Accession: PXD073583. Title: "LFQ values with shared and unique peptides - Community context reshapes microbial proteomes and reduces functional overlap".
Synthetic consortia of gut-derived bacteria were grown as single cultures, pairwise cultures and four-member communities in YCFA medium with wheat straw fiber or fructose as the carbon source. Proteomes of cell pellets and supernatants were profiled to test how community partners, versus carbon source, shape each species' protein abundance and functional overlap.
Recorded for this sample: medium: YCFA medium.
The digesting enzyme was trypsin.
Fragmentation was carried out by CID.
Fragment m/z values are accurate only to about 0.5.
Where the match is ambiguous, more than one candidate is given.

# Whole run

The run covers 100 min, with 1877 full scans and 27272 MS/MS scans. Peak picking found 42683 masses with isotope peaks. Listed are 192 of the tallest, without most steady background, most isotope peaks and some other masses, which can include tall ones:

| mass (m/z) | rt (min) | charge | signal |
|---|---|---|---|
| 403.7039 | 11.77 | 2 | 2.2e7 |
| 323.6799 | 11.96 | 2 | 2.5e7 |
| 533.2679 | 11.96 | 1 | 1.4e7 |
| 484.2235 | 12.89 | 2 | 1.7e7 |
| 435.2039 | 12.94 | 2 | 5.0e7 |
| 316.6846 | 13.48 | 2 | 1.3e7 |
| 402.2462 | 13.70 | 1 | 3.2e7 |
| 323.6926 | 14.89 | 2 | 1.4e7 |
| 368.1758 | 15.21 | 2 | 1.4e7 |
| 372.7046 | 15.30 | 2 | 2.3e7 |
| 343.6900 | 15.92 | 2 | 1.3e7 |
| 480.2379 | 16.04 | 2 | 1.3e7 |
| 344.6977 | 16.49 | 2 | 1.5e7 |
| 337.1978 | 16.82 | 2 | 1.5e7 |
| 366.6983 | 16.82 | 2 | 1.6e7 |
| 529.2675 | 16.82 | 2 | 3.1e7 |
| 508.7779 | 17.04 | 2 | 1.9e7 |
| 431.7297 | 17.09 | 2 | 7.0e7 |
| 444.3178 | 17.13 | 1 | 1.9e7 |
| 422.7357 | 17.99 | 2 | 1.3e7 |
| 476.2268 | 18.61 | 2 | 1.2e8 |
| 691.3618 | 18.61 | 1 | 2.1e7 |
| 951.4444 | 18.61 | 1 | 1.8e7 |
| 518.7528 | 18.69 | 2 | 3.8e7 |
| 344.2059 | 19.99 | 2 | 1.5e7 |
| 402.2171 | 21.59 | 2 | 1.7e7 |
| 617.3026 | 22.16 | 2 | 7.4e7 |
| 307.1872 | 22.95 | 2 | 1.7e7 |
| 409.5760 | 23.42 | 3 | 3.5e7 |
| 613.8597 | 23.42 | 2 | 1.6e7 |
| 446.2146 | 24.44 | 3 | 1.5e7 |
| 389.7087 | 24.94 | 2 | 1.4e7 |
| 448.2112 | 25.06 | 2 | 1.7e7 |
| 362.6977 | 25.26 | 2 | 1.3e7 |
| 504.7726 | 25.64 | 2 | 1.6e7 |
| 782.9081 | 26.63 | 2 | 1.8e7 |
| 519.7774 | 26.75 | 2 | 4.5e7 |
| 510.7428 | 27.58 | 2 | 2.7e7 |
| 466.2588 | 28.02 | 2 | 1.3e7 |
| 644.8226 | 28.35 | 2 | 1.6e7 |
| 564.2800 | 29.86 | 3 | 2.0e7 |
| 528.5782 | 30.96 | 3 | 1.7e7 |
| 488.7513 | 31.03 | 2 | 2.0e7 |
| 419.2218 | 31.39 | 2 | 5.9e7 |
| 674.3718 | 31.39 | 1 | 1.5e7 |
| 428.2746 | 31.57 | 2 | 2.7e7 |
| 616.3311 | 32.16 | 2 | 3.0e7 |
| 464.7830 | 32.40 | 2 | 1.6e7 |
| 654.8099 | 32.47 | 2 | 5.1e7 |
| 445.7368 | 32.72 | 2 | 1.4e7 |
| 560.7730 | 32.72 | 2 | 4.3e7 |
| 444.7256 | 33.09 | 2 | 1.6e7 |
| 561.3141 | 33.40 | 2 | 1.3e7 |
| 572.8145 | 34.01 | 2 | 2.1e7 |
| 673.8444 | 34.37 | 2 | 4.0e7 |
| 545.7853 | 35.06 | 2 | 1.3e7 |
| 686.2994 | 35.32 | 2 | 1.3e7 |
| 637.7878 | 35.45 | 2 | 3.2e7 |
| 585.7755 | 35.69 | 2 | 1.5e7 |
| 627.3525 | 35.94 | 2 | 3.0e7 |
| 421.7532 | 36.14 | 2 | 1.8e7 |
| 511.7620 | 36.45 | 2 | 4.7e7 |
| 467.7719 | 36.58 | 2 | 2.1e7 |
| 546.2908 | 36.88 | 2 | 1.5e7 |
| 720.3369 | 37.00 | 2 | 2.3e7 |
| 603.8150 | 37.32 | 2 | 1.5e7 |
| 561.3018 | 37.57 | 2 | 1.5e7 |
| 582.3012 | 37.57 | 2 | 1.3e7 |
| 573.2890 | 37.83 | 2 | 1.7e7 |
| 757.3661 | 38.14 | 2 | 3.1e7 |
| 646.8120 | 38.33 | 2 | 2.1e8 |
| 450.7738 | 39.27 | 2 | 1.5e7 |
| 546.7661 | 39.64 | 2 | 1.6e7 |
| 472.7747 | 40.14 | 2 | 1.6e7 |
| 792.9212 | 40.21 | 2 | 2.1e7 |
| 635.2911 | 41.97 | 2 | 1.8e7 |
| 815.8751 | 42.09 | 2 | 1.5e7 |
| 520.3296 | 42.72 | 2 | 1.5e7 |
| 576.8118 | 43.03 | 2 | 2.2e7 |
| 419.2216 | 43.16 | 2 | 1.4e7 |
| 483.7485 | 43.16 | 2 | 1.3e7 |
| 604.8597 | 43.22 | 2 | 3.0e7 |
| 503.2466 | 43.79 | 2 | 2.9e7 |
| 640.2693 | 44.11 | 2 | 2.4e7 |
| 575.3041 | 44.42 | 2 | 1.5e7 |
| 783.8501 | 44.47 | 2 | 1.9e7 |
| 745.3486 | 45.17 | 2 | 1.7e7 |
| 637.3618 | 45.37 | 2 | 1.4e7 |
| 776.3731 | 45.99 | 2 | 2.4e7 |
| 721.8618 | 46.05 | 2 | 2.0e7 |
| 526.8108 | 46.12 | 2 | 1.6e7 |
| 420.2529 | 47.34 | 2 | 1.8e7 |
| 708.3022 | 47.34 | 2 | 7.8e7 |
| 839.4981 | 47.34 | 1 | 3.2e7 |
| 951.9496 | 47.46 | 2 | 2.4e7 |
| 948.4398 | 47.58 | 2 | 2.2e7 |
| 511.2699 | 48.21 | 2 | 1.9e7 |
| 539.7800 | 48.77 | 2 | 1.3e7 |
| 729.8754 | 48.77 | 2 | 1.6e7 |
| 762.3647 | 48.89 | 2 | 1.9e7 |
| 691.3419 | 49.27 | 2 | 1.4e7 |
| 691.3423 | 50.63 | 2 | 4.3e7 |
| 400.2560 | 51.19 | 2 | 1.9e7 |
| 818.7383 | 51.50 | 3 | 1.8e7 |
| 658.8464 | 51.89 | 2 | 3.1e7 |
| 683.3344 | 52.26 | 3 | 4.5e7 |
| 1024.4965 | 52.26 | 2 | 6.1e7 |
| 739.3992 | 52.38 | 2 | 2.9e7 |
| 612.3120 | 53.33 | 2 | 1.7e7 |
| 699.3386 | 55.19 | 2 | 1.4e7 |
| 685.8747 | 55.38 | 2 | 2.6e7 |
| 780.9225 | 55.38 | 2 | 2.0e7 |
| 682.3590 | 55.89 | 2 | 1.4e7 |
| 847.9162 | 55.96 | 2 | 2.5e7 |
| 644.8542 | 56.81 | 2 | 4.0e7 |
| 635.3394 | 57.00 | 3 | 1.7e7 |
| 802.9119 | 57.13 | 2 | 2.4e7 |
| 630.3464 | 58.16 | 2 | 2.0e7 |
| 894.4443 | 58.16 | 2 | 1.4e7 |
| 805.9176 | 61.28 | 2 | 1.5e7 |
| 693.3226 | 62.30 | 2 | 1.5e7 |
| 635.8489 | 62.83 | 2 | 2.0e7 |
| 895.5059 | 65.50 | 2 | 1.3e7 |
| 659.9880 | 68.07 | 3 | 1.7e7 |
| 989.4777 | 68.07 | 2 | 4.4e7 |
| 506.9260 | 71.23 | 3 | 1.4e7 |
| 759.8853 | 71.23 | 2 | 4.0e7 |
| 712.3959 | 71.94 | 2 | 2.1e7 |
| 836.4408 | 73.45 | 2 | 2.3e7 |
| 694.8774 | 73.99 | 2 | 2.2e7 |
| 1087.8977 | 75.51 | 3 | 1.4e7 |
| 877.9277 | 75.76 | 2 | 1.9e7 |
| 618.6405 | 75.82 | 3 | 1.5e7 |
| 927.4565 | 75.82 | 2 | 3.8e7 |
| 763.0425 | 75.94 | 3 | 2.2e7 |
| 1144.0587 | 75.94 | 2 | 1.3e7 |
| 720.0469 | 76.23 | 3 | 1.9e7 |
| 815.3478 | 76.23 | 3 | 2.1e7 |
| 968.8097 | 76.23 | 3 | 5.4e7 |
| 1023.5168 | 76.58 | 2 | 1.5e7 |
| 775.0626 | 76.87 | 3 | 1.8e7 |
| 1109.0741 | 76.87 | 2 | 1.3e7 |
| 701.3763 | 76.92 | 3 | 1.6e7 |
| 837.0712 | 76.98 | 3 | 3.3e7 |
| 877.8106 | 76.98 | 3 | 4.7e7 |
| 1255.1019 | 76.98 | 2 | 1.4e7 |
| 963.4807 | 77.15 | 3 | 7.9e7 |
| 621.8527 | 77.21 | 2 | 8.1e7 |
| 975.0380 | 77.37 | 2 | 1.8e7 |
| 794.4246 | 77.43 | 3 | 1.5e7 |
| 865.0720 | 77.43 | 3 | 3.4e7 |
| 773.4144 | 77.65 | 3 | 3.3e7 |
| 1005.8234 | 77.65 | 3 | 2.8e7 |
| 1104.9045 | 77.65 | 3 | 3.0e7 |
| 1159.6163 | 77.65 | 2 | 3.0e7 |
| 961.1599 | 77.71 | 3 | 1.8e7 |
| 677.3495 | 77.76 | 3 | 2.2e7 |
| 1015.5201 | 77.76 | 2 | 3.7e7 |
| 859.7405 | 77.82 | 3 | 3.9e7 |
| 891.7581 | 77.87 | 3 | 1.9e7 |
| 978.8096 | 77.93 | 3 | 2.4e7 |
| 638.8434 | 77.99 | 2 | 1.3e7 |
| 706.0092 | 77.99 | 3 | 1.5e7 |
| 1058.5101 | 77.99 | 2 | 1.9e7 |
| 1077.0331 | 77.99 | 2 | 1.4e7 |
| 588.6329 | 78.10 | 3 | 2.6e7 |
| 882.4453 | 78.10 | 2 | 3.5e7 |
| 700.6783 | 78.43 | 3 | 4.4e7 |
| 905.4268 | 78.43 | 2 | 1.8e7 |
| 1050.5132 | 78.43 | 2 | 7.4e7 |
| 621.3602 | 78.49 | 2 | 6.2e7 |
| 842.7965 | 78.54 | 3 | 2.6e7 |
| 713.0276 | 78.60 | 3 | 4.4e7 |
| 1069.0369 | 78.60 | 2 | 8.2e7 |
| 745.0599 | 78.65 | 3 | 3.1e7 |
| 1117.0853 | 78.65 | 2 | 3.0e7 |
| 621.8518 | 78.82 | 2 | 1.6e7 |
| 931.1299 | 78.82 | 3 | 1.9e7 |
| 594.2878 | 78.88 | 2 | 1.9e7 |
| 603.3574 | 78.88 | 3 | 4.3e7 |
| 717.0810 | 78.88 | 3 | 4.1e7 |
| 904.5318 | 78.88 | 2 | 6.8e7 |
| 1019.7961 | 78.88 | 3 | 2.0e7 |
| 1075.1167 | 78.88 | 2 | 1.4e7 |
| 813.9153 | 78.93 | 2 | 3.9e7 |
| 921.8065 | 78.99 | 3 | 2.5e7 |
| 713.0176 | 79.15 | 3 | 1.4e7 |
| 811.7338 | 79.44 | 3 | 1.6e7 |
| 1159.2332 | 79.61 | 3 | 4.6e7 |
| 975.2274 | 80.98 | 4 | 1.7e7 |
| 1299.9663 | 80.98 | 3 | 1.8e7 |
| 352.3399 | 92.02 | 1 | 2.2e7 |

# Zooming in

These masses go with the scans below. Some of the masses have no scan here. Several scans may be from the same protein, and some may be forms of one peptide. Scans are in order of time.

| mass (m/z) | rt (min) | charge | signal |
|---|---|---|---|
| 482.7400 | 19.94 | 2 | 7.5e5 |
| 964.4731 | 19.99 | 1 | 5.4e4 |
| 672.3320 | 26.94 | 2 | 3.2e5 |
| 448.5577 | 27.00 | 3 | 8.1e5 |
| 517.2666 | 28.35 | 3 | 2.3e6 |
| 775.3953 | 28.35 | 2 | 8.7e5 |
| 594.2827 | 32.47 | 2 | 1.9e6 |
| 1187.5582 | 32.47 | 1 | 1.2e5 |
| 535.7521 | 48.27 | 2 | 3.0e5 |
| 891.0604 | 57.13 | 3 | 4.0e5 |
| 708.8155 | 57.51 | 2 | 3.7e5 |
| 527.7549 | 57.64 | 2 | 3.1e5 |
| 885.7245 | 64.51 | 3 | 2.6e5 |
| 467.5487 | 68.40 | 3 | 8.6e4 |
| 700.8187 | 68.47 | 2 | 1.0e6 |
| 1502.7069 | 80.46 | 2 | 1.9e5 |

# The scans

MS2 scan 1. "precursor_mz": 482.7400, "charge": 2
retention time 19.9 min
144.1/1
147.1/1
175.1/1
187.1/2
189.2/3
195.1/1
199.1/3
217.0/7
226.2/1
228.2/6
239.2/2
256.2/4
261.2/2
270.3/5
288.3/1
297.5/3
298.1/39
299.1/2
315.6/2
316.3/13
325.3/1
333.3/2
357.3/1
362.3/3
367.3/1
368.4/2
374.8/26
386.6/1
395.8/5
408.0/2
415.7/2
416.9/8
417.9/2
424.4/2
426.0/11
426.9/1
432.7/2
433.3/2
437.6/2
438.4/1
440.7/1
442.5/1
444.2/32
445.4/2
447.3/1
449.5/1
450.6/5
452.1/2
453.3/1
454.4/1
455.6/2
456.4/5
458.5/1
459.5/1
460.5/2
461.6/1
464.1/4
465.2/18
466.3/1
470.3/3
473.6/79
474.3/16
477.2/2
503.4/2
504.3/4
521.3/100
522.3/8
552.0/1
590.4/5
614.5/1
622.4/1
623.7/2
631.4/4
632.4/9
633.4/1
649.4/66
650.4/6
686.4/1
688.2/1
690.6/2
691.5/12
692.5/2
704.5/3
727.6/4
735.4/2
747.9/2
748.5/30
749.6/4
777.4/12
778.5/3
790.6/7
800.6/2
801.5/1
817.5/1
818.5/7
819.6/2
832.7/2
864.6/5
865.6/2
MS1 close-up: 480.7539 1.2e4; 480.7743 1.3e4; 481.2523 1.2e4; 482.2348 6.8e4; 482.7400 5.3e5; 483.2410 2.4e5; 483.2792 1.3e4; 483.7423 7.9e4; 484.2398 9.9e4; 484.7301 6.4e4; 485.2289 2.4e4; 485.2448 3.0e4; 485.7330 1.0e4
Rank 1: DTVQPYNK (probable)
From: Glycogen synthase (glgA, A0A1M5X2V7, Butyrivibrio fibrisolvens)
Peak identities:
* 261.2 = y2 +NK
* 521.3 = y4 +PY
* 649.4 = y5 +Q
* 748.5 = y6 +V
* 374.8 = y6++
* 316.3 = b3 +DTV
* 444.2 = b4 +Q
* 704.5 = b6 +PY
* 818.5 = b7 +N
* 504.3 = y4-NH3
* 631.4 = y5-H2O
* 632.4 = y5-NH3
* 199.1 = b2-H2O
* 298.1 = b3-H2O
* 189.2 = a2
* 473.6 = precursor-H2O++
* 445.4 = b4 iso1
* 522.3 = y4 iso1
* 633.4 = y5-NH3 iso1
* 650.4 = y5 iso1
* 749.6 = y6 iso1
* 819.6 = b7 iso1

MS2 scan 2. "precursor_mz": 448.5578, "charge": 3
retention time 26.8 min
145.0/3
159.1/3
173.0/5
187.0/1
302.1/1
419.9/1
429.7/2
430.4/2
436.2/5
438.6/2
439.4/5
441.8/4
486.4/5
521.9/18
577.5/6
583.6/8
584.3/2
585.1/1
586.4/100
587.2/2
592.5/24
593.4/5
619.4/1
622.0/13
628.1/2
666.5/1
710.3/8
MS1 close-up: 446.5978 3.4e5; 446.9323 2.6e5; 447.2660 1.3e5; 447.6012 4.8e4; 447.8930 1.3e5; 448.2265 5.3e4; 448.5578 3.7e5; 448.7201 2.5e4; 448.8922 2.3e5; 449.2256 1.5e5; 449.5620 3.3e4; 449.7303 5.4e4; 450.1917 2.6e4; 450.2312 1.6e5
Rank 1: TAEALYYDNKR (confident)
From: Glycogen synthase (glgA, A0A1M5X2V7, Butyrivibrio fibrisolvens)
Peak identities:
* 429.7 = y6++
* 521.9 = y8++ +AL
* 586.4 = y9++ +E
* 622.0 = y10++ +A
* 173.0 = b2 +TA
* 145.0 = a2

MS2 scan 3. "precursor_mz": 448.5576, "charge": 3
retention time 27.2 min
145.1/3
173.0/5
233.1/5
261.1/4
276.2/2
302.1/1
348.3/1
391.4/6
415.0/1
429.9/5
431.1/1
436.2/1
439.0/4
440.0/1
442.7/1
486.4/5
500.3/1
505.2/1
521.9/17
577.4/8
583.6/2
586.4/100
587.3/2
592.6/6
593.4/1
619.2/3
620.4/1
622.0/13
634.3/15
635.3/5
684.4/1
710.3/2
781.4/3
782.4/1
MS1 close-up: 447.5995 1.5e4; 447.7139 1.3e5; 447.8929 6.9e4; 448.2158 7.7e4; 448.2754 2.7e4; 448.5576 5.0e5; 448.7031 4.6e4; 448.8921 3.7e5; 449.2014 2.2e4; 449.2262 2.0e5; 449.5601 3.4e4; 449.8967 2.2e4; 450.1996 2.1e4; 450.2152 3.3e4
The same precursor as scan 2 and at about the same time. The peaks in common include scan 2's b2, y6++, y8++, y9++ and y10++.
Rank 1: TAEALYYDNKR (confident)
From: Glycogen synthase (glgA, A0A1M5X2V7, Butyrivibrio fibrisolvens)
Peak identities:
* 429.9 = y6++
* 521.9 = y8++ +AL
* 586.4 = y9++ +E
* 391.4 = y9+++
* 622.0 = y10++ +A
* 173.0 = b2 +TA
* 145.1 = a2

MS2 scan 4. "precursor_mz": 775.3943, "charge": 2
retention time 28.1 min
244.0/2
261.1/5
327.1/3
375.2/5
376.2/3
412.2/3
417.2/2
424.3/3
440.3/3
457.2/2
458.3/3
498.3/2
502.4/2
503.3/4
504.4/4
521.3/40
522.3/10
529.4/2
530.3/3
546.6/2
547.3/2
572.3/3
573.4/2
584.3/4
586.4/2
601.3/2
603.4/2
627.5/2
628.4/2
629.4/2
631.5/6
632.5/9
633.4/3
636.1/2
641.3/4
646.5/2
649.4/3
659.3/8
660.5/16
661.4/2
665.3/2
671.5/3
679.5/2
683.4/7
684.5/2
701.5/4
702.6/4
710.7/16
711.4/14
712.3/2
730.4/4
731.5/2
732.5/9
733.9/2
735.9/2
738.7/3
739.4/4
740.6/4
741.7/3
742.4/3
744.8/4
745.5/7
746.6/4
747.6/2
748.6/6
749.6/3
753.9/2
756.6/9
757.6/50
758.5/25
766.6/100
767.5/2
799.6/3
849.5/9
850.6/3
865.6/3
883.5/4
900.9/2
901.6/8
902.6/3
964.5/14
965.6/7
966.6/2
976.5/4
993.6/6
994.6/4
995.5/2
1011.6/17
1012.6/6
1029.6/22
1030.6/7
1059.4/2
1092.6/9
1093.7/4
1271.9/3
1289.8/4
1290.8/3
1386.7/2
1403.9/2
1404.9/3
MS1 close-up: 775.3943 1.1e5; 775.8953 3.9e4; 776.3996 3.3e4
Relative to scan 1, this peptide measures about 585.31 Da heavier. Recurring here: that scan's y4 and y5. Shifted by that mass: scan 1's b3 to 901.6 (b9 here), b4 to 1029.6 (b10 here), b6 to 1289.8 (b12 here).
Rank 1: ETGGLKDTVQPYNK (confident)
From: Glycogen synthase (glgA, A0A1M5X2V7, Butyrivibrio fibrisolvens)
Peak identities:
* 424.3 = y3 +YNK
* 521.3 = y4 +P
* 649.4 = y5 +Q
* 849.5 = y7 +TV
* 964.5 = y8 +D
* 1092.6 = y9 +K
* 660.5 = y12++ +GGL
* 458.3 = b5
* 586.4 = b6 +K
* 701.5 = b7 +D
* 901.6 = b9 +TV
* 1029.6 = b10 +Q
* 1289.8 = b12 +PY
* 503.3 = y4-H2O
* 730.4 = y6-H2O
* 440.3 = b5-H2O
* 683.4 = b7-H2O
* 883.5 = b9-H2O
* 1011.6 = b10-H2O
* 766.6 = precursor-H2O++
* 522.3 = y4 iso1
* 850.6 = y7 iso1
* 902.6 = b9 iso1
* 965.6 = y8 iso1
* 1030.6 = b10 iso1
* 1093.7 = y9 iso1
* 1290.8 = b12 iso1

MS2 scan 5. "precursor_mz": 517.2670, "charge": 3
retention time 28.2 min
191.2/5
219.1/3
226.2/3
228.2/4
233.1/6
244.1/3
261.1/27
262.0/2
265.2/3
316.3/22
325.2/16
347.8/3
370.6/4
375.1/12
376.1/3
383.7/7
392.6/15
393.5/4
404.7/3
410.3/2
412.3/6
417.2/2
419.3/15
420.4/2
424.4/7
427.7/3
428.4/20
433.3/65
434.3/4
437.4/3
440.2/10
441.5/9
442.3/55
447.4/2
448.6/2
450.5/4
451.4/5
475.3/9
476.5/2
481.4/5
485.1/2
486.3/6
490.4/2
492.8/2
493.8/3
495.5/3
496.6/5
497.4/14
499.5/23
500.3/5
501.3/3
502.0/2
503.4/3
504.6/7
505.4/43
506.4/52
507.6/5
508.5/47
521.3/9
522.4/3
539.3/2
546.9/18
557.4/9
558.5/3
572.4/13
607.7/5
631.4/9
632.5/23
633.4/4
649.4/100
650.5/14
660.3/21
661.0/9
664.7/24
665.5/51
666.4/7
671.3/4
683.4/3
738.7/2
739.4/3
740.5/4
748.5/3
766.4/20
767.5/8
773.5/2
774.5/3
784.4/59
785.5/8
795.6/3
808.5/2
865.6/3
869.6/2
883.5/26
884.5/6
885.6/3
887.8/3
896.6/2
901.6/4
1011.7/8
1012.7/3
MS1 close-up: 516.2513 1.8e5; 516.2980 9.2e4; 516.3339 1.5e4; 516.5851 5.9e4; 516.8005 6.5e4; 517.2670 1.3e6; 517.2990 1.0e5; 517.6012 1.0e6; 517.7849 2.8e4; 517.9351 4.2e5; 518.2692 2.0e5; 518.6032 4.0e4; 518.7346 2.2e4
Same neutral mass as scan 4, in a different charge state and at about the same time. The peaks in common include that scan's y3, y4, y5 and y12++.
Rank 1: ETGGLKDTVQPYNK (confident)
From: Glycogen synthase (glgA, A0A1M5X2V7, Butyrivibrio fibrisolvens)
Peak identities:
* 261.1 = y2 +NK
* 424.4 = y3 +Y
* 521.3 = y4 +P
* 649.4 = y5 +Q
* 325.2 = y5++
* 748.5 = y6 +V
* 546.9 = y9++ +KDT
* 660.3 = y12++ +GGL
* 631.4 = y5-H2O
* 440.2 = b5-H2O
* 784.4 = b8-H2O
* 392.6 = b8-H2O++
* 883.5 = b9-H2O
* 442.3 = b9-H2O++
* 506.4 = b10-H2O++
* 522.4 = y4 iso1
* 650.5 = y5 iso1
* 785.5 = b8-H2O iso1
* 884.5 = b9-H2O iso1

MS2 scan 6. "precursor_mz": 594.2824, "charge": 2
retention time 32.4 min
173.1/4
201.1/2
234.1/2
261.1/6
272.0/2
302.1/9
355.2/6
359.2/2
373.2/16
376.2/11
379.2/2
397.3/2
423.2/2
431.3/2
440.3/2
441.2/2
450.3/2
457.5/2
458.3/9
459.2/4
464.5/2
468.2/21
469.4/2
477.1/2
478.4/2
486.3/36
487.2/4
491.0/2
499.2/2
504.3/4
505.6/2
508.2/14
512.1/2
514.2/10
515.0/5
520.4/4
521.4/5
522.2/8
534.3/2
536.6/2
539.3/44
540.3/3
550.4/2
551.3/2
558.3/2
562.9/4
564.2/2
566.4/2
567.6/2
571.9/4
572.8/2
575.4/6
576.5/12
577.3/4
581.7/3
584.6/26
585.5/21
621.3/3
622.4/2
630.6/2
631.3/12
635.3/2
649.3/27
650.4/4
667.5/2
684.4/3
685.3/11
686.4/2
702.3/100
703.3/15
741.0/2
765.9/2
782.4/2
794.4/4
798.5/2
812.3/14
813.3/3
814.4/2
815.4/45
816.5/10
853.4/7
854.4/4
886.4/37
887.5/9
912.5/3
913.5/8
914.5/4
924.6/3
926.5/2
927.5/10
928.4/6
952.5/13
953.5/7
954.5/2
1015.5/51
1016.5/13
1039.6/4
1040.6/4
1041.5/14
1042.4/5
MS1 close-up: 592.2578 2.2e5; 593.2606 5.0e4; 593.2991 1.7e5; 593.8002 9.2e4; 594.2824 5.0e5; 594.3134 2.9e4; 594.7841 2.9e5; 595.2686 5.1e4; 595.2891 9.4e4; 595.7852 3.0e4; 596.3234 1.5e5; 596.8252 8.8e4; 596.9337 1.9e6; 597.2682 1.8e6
Rank 1: TAEALYYDNK (confident)
From: Glycogen synthase (glgA, A0A1M5X2V7, Butyrivibrio fibrisolvens)
Peak identities:
* 261.1 = y2 +NK
* 376.2 = y3 +D
* 539.3 = y4 +Y
* 702.3 = y5 +Y
* 815.4 = y6 +L
* 886.4 = y7 +A
* 1015.5 = y8 +E
* 508.2 = y8++
* 173.1 = b2 +TA
* 302.1 = b3 +E
* 373.2 = b4 +A
* 486.3 = b5 +L
* 649.3 = b6 +Y
* 812.3 = b7 +Y
* 927.5 = b8 +D
* 1041.5 = b9 +N
* 359.2 = y3-NH3
* 522.2 = y4-NH3
* 684.4 = y5-H2O
* 685.3 = y5-NH3
* 355.2 = b4-H2O
* 468.2 = b5-H2O
* 631.3 = b6-H2O
* 794.4 = b7-H2O
* 458.3 = a5
* 487.2 = b5 iso1
* 540.3 = y4 iso1
* 650.4 = b6 iso1
* 686.4 = y5-NH3 iso1
* 703.3 = y5 iso1
* 813.3 = b7 iso1
* 816.5 = y6 iso1
* 887.5 = y7 iso1
* 928.4 = b8 iso1
* 1016.5 = y8 iso1
* 1042.4 = b9 iso1

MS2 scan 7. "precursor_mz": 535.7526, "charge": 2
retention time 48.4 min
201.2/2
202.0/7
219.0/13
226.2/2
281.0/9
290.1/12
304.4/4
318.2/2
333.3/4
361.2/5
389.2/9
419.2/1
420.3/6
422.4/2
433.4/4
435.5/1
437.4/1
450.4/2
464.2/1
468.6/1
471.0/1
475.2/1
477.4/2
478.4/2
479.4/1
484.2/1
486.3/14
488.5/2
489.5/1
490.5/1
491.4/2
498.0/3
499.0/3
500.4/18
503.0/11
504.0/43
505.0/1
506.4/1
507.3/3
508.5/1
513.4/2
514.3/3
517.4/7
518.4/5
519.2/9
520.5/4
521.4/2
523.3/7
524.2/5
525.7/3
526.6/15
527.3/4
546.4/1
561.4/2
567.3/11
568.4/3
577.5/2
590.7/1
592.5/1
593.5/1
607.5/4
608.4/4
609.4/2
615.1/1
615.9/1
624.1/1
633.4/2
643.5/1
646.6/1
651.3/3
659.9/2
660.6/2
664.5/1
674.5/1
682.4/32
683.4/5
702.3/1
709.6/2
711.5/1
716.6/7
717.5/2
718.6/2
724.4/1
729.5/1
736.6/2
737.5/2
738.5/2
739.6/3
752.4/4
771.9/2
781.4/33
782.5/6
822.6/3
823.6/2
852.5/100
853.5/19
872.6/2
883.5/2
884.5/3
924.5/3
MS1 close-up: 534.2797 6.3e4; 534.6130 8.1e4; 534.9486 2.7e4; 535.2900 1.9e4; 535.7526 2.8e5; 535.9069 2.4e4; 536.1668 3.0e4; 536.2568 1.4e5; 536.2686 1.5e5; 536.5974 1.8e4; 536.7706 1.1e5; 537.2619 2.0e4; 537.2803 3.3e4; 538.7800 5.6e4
Rank 1: AM[Oxidation]AVDFSWK (confident)
From: Glycogen synthase (glgA, A0A1M5X2V7, Butyrivibrio fibrisolvens)
Peak identities:
* 333.3 = y2 +WK
* 420.3 = y3 +S
* 567.3 = y4 +F
* 682.4 = y5 +D
* 781.4 = y6 +V
* 852.5 = y7 +A
* 500.4 = y8++ +M[Oxidation]
* 219.0 = b2 +AM[Oxidation]
* 290.1 = b3 +A
* 389.2 = b4 +V
* 651.3 = b6 +DF
* 738.5 = b7 +S
* 924.5 = b8 +W
* 486.3 = b5-H2O
* 633.4 = b6-H2O
* 526.6 = precursor-H2O++
* 568.4 = y4 iso1
* 683.4 = y5 iso1
* 782.5 = y6 iso1
* 853.5 = y7 iso1

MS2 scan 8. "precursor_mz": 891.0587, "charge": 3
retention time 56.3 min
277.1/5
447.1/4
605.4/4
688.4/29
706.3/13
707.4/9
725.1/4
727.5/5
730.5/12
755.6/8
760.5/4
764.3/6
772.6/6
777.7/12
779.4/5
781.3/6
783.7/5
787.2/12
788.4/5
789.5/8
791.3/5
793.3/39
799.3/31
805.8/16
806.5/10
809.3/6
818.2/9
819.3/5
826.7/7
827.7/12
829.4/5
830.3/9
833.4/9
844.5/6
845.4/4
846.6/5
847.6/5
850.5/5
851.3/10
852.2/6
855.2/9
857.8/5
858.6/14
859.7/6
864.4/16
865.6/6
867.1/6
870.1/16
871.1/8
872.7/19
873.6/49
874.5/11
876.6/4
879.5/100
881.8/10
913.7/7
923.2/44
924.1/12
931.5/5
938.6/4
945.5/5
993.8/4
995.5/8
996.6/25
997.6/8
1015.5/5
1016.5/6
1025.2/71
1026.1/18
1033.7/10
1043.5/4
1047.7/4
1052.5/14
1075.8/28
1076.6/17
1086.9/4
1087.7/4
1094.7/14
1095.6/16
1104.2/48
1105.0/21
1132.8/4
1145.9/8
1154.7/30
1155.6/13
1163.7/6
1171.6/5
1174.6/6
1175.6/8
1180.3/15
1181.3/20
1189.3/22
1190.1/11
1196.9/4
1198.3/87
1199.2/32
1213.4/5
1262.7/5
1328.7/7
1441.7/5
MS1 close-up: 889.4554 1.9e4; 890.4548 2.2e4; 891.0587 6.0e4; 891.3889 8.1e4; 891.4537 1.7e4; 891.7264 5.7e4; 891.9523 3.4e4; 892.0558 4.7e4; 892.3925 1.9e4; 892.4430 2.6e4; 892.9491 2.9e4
Rank 1: FESTGTGFSFTNYNAHEM[Oxidation]MQTVR (possible); alternatively FESTGTGFSFTNYNAHEMM[Oxidation]QTVR (possible)
Positional isomers that this scan does not fully resolve.
From: Glycogen synthase (glgA, A0A1M5X2V7, Butyrivibrio fibrisolvens)
Peak identities (top candidate):
* 781.3 = y6
* 1047.7 = y8 +HE
* 755.6 = y12++
* 805.8 = y13++ +T
* 879.5 = y14++ +F
* 923.2 = y15++ +S
* 996.6 = y16++ +F
* 1025.2 = y17++ +G
* 1104.2 = y19++ +GT
* 1154.7 = y20++ +T
* 1198.3 = y21++ +S
* 799.3 = y21+++
* 1262.7 = y22++ +E
* 277.1 = b2 +FE
* 777.7 = b14++
* 881.8 = b16++ +AH
* 809.3 = b8-H2O
* 1043.5 = b10-H2O
* 1075.8 = y18++ or b19-H2O++

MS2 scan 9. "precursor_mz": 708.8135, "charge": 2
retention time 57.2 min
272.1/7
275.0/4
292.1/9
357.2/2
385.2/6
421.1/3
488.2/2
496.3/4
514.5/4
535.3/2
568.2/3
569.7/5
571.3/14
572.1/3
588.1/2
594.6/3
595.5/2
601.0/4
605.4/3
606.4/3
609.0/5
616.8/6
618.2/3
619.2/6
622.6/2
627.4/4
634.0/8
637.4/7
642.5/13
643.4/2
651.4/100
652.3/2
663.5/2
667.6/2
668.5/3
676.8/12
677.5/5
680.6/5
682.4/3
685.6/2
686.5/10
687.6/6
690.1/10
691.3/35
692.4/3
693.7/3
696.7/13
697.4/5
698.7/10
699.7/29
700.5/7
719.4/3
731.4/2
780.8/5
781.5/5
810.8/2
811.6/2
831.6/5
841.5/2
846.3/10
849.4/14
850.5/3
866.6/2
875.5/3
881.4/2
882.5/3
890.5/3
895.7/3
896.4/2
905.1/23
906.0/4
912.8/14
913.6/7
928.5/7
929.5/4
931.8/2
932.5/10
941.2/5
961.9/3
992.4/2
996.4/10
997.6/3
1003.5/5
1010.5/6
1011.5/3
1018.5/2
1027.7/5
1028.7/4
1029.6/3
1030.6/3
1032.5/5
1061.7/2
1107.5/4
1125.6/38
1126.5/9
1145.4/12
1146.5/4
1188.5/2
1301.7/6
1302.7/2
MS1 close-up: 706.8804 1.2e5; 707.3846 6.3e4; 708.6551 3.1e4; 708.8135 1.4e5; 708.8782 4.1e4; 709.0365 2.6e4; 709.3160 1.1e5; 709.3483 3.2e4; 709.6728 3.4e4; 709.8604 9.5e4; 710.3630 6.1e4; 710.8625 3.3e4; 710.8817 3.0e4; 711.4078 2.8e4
Rank 1: YQEM[Oxidation]YDWLRP (confident)
From: Glycogen synthase (glgA, A0A1M5X2V7, Butyrivibrio fibrisolvens)
Peak identities:
* 272.1 = y2 +RP
* 385.2 = y3 +L
* 571.3 = y4 +W
* 686.5 = y5 +D
* 849.4 = y6 +Y
* 996.4 = y7 +M[Oxidation]
* 1125.6 = y8 +E
* 292.1 = b2 +YQ
* 421.1 = b3 +E
* 568.2 = b4 +M[Oxidation]
* 731.4 = b5 +Y
* 846.3 = b6 +D
* 1032.5 = b7 +W
* 1145.4 = b8 +L
* 1301.7 = b9 +R
* 651.4 = b9++
* 1107.5 = y8-H2O
* 275.0 = b2-NH3
* 699.7 = precursor-H2O++
* 572.1 = y4 iso1
* 850.5 = y6 iso1
* 997.6 = y7 iso1
* 1126.5 = y8 iso1
* 1146.5 = b8 iso1
* 1302.7 = b9 iso1

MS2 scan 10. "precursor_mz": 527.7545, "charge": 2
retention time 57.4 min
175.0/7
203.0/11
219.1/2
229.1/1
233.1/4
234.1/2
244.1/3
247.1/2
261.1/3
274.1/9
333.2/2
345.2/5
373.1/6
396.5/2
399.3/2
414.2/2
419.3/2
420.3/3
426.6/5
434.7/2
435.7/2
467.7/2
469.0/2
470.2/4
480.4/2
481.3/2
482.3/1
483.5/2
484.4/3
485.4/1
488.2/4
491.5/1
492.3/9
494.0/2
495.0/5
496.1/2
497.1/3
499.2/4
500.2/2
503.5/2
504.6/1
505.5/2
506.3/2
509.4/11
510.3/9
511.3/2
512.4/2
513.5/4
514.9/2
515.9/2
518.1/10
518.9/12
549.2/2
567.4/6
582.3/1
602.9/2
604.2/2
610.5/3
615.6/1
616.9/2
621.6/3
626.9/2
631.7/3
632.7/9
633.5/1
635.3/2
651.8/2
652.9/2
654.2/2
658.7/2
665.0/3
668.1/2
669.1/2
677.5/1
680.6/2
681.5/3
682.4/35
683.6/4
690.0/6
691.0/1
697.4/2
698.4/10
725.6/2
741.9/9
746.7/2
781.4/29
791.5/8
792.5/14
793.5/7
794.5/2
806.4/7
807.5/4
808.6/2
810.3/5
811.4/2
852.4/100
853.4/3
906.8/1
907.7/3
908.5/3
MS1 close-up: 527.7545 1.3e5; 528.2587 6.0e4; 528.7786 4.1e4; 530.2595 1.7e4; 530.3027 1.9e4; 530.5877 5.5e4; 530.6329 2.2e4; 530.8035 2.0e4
Against scan 7, this peptide measures about 16.00 Da lighter. The peaks in common include that scan's y3, y4, y5, y6 and y7. Shifted by that mass, divided by the ion's charge: that scan's b2 to 203.0, b3 to 274.1, b4 to 373.1, y8++ to 492.3.
Rank 1: AMAVDFSWK (confident)
From: Glycogen synthase (glgA, A0A1M5X2V7, Butyrivibrio fibrisolvens)
Peak identities:
* 420.3 = y3 +SWK
* 567.4 = y4 +F
* 682.4 = y5 +D
* 781.4 = y6 +V
* 852.4 = y7 +A
* 492.3 = y8++ +M
* 203.0 = b2 +AM
* 274.1 = b3 +A
* 373.1 = b4 +V
* 488.2 = b5 +D
* 470.2 = b5-H2O
* 175.0 = a2
* 345.2 = a4
* 518.9 = precursor-H2O++
* 683.6 = y5 iso1
* 853.4 = y7 iso1

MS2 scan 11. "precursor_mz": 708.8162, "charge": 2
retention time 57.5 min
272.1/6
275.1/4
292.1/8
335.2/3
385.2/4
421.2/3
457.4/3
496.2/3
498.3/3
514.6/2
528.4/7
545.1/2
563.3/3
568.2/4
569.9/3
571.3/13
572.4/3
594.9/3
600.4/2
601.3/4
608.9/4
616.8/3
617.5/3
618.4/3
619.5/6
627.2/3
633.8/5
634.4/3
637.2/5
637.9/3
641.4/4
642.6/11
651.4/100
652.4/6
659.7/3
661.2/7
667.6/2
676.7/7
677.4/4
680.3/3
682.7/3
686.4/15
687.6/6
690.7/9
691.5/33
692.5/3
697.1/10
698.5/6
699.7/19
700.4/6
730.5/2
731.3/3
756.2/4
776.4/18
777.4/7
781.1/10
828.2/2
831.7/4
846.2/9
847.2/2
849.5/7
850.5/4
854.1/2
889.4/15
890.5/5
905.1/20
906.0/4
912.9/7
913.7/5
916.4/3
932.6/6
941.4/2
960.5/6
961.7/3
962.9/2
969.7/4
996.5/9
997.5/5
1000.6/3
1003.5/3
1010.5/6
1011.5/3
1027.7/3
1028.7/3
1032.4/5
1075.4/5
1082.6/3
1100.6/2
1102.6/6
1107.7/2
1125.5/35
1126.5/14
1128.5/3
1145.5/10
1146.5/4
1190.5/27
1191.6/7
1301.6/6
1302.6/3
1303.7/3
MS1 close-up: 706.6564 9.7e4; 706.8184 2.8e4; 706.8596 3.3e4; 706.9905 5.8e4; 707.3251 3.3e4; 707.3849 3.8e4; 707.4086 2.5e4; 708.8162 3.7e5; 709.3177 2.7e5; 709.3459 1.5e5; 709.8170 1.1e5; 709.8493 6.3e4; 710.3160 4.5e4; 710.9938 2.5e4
Same precursor as scan 9 and at about the same time. Recurring here: scan 9's b9++, y2, y3, y4, y5, y6, y7 and y8.
Rank 1: YQEM[Oxidation]YDWLRP (confident)
From: Glycogen synthase (glgA, A0A1M5X2V7, Butyrivibrio fibrisolvens)
Peak identities:
* 272.1 = y2 +RP
* 385.2 = y3 +L
* 571.3 = y4 +W
* 686.4 = y5 +D
* 849.5 = y6 +Y
* 996.5 = y7 +M[Oxidation]
* 1125.5 = y8 +E
* 292.1 = b2 +YQ
* 421.2 = b3 +E
* 568.2 = b4 +M[Oxidation]
* 731.3 = b5 +Y
* 846.2 = b6 +D
* 1032.4 = b7 +W
* 1145.5 = b8 +L
* 1301.6 = b9 +R
* 651.4 = b9++
* 275.1 = b2-NH3
* 828.2 = b6-H2O
* 1128.5 = b8-NH3
* 699.7 = precursor-H2O++
* 572.4 = y4 iso1
* 687.6 = y5 iso1
* 847.2 = b6 iso1
* 850.5 = y6 iso1
* 997.5 = y7 iso1
* 1126.5 = y8 iso1
* 1146.5 = b8 iso1
* 1302.6 = b9 iso1

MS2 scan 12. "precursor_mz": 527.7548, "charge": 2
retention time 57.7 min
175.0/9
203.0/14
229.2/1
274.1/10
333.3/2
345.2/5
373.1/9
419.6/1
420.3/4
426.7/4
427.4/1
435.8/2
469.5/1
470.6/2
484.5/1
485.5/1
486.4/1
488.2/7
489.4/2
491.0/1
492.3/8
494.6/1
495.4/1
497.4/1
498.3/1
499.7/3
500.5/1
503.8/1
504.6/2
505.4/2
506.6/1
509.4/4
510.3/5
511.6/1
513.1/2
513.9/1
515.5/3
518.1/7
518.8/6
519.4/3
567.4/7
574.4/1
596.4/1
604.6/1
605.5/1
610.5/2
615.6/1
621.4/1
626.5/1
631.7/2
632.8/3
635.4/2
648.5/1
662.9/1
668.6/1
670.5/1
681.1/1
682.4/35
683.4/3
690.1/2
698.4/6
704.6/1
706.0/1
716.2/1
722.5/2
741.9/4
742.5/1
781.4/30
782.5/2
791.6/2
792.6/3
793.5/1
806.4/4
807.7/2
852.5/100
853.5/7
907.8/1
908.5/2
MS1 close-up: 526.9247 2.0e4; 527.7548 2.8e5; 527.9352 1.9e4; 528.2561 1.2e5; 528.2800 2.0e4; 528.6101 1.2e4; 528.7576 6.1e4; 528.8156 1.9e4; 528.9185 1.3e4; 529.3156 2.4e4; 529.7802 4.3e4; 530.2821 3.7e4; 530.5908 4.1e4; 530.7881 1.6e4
Same precursor as scan 10 and at about the same time. Shared peaks include that scan's b4, b5, y3, y4, y5, y6, y7 and y8++.
Rank 1: AMAVDFSWK (confident)
From: Glycogen synthase (glgA, A0A1M5X2V7, Butyrivibrio fibrisolvens)
Peak identities:
* 420.3 = y3 +SWK
* 567.4 = y4 +F
* 682.4 = y5 +D
* 781.4 = y6 +V
* 852.5 = y7 +A
* 492.3 = y8++ +M
* 203.0 = b2 +AM
* 274.1 = b3 +A
* 373.1 = b4 +V
* 488.2 = b5 +D
* 635.4 = b6 +F
* 722.5 = b7 +S
* 175.0 = a2
* 345.2 = a4
* 518.8 = precursor-H2O++
* 683.4 = y5 iso1
* 782.5 = y6 iso1
* 853.5 = y7 iso1

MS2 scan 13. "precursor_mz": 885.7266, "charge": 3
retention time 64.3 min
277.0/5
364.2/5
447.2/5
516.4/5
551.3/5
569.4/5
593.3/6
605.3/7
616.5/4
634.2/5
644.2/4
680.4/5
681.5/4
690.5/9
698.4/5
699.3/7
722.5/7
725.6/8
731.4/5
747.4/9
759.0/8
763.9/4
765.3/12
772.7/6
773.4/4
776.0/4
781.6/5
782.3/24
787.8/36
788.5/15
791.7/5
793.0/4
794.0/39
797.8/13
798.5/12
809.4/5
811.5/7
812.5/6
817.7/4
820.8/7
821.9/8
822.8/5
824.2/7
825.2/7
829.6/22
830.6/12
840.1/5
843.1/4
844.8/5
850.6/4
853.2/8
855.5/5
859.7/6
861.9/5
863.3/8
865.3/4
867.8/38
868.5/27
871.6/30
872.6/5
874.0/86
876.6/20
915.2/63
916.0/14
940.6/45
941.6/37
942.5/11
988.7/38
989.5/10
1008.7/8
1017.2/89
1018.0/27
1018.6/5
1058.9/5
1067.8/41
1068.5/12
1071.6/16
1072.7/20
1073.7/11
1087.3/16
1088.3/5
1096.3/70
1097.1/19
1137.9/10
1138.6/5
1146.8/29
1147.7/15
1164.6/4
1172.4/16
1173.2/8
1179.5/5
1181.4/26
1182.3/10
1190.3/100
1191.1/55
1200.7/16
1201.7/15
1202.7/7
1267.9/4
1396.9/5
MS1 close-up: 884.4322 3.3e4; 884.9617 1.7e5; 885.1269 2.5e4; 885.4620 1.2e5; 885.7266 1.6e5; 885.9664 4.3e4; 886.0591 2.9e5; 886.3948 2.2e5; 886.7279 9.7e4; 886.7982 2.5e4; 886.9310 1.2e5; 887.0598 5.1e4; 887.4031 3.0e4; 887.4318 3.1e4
Rank 1: FESTGTGFSFTNYNAHEMMQTVR (confident)
From: Glycogen synthase (glgA, A0A1M5X2V7, Butyrivibrio fibrisolvens)
Peak identities:
* 634.2 = y5
* 765.3 = y6 +M
* 690.5 = y11++
* 797.8 = y13++ +TN
* 871.6 = y14++ +F
* 915.2 = y15++ +S
* 988.7 = y16++ +F
* 1017.2 = y17++ +G
* 1067.8 = y18++ +T
* 1096.3 = y19++ +G
* 1146.8 = y20++ +T
* 1190.3 = y21++ +S
* 794.0 = y21+++
* 277.0 = b2 +FE
* 364.2 = b3 +S
* 680.4 = b7
* 447.2 = b4-H2O
* 605.3 = b6-H2O
* 809.4 = b8-H2O
* 747.4 = y12++ or y6-H2O

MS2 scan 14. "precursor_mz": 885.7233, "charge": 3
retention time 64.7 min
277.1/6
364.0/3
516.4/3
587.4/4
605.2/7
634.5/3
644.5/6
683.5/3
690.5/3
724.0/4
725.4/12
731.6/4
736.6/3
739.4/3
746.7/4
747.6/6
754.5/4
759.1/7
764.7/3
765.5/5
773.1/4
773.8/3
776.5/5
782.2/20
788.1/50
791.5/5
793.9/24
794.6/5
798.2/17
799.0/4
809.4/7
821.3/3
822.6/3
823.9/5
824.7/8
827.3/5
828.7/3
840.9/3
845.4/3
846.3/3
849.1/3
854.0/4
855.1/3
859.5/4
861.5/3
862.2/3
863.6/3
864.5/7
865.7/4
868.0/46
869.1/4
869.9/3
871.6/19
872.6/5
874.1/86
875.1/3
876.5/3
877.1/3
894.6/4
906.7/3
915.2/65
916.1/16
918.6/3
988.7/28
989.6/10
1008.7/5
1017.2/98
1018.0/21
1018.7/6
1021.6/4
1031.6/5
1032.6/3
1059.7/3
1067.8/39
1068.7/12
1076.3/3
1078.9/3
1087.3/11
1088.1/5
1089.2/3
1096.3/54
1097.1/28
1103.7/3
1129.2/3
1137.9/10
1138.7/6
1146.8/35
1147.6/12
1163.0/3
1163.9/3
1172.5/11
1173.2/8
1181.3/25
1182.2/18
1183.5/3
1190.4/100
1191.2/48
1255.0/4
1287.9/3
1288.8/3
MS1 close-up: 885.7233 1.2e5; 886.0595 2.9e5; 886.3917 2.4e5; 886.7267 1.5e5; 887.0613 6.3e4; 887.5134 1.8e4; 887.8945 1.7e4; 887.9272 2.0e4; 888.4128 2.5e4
Same precursor as scan 13 and at about the same time. The peaks in common include that scan's y15++, y16++, y17++, y18++, y19++, y20++, y21++ and y21+++.
Rank 1: FESTGTGFSFTNYNAHEMMQTVR (confident)
From: Glycogen synthase (glgA, A0A1M5X2V7, Butyrivibrio fibrisolvens)
Peak identities:
* 765.5 = y6
* 1031.6 = y8 +HE
* 798.2 = y13++
* 871.6 = y14++ +F
* 915.2 = y15++ +S
* 988.7 = y16++ +F
* 1017.2 = y17++ +G
* 1067.8 = y18++ +T
* 1096.3 = y19++ +G
* 1146.8 = y20++ +T
* 1190.4 = y21++ +S
* 793.9 = y21+++
* 277.1 = b2 +FE
* 827.3 = b8
* 1087.3 = y19-H2O++ or y19-NH3++
* 1137.9 = y20-H2O++ or y20-NH3++
* 1032.6 = y8 iso1

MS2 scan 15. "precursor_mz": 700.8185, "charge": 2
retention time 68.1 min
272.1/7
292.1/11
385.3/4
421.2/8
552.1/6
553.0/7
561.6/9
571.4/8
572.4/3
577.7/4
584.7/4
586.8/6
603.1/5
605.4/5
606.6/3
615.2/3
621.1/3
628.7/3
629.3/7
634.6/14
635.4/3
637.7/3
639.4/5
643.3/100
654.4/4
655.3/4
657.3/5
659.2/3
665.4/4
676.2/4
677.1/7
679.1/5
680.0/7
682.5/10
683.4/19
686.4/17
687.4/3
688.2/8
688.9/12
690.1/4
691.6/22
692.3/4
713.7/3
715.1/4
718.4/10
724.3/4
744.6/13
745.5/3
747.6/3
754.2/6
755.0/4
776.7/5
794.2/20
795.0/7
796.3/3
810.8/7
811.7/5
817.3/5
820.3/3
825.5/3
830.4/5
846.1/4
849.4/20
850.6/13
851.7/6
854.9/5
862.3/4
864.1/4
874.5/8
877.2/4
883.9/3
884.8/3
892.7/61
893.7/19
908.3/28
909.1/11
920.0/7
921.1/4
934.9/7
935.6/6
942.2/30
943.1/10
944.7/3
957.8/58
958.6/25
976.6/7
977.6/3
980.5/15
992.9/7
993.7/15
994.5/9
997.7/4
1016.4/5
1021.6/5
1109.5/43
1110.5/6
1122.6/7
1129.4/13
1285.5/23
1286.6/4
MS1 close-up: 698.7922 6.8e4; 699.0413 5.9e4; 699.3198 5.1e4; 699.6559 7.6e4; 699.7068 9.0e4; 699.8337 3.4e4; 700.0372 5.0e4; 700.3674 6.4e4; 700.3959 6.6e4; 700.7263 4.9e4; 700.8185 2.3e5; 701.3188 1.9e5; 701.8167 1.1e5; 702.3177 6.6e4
Compared with scan 9, this peptide measures about 15.99 Da lighter. Recurring here: scan 9's b2, b3, y2, y3, y4, y5 and y6. Shifted by that mass, divided by the ion's charge: that scan's b6 to 830.4, b7 to 1016.4, b8 to 1129.4, b9 to 1285.5, b9++ to 643.3.
Rank 1: YQEMYDWLRP (confident)
From: Glycogen synthase (glgA, A0A1M5X2V7, Butyrivibrio fibrisolvens)
Peak identities:
* 272.1 = y2 +RP
* 385.3 = y3 +L
* 571.4 = y4 +W
* 686.4 = y5 +D
* 849.4 = y6 +Y
* 980.5 = y7 +M
* 1109.5 = y8 +E
* 292.1 = b2 +YQ
* 421.2 = b3 +E
* 830.4 = b6 +MYD
* 1016.4 = b7 +W
* 1129.4 = b8 +L
* 1285.5 = b9 +R
* 643.3 = b9++
* 572.4 = y4 iso1
* 850.6 = y6 iso1
* 1110.5 = y8 iso1
* 1286.6 = b9 iso1

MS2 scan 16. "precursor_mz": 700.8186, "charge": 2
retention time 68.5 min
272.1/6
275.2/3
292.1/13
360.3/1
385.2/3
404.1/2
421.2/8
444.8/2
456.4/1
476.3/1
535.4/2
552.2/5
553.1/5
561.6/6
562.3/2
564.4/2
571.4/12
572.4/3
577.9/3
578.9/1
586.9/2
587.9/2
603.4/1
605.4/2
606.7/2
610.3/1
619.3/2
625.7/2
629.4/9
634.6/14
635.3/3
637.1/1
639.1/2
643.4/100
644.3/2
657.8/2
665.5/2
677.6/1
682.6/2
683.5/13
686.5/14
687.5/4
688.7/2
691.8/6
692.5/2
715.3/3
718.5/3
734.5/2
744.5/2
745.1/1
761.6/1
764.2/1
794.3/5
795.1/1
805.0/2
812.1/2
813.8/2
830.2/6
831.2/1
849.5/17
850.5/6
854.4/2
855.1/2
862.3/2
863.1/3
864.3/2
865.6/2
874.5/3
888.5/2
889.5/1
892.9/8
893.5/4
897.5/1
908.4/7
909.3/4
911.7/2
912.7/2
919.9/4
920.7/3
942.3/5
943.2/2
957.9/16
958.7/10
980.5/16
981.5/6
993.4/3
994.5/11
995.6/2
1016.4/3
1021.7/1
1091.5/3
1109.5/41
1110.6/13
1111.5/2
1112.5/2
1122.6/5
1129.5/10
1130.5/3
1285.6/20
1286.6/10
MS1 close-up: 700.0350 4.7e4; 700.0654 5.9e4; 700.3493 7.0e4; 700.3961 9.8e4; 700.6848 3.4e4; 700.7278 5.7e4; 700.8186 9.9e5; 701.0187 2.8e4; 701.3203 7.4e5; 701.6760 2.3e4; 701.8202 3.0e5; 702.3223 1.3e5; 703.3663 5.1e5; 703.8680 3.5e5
Same precursor as scan 15 and at about the same time. Recurring here: scan 15's b9++, y2, y3, y4, y5, y6, y7 and y8.
Rank 1: YQEMYDWLRP (confident)
From: Glycogen synthase (glgA, A0A1M5X2V7, Butyrivibrio fibrisolvens)
Peak identities:
* 272.1 = y2 +RP
* 385.2 = y3 +L
* 571.4 = y4 +W
* 686.5 = y5 +D
* 849.5 = y6 +Y
* 980.5 = y7 +M
* 1109.5 = y8 +E
* 619.3 = y9++ +Q
* 292.1 = b2 +YQ
* 421.2 = b3 +E
* 552.2 = b4 +M
* 715.3 = b5 +Y
* 830.2 = b6 +D
* 1016.4 = b7 +W
* 1129.5 = b8 +L
* 1285.6 = b9 +R
* 643.4 = b9++
* 1091.5 = y8-H2O
* 275.2 = b2-NH3
* 572.4 = y4 iso1
* 687.5 = y5 iso1
* 831.2 = b6 iso1
* 850.5 = y6 iso1
* 981.5 = y7 iso1
* 1110.6 = y8 iso1
* 1130.5 = b8 iso1
* 1286.6 = b9 iso1

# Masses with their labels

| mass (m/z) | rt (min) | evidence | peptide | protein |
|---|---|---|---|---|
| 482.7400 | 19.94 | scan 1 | DTVQPYNK | glgA |
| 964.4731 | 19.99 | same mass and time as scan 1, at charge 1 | DTVQPYNK | glgA |
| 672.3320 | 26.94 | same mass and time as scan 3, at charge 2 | TAEALYYDNKR | glgA |
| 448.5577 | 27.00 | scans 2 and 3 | TAEALYYDNKR | glgA |
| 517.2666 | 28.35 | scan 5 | ETGGLKDTVQPYNK | glgA |
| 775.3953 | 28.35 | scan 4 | ETGGLKDTVQPYNK | glgA |
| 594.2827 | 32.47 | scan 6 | TAEALYYDNK | glgA |
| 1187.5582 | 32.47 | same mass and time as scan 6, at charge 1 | TAEALYYDNK | glgA |
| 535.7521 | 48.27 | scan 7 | AM[Oxidation]AVDFSWK | glgA |
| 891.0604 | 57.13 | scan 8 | FESTGTGFSFTNYNAHEM[Oxidation]MQTVR (site uncertain) | glgA |
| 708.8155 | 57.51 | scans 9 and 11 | YQEM[Oxidation]YDWLRP | glgA |
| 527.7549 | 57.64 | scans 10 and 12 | AMAVDFSWK | glgA |
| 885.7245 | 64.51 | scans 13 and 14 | FESTGTGFSFTNYNAHEMMQTVR | glgA |
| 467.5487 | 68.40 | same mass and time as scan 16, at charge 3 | YQEMYDWLRP | glgA |
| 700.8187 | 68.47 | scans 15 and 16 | YQEMYDWLRP | glgA |
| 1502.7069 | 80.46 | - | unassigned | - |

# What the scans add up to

- Scans 1, 2, 3, 4, 5, 6, 7, 8, 9, 10, 11, 12, 13, 14, 15 and 16: 7 peptides of Glycogen synthase (glgA, A0A1M5X2V7, Butyrivibrio fibrisolvens). These scans cover residues 402-449, 458-466 and 472-481 of its 481 residues.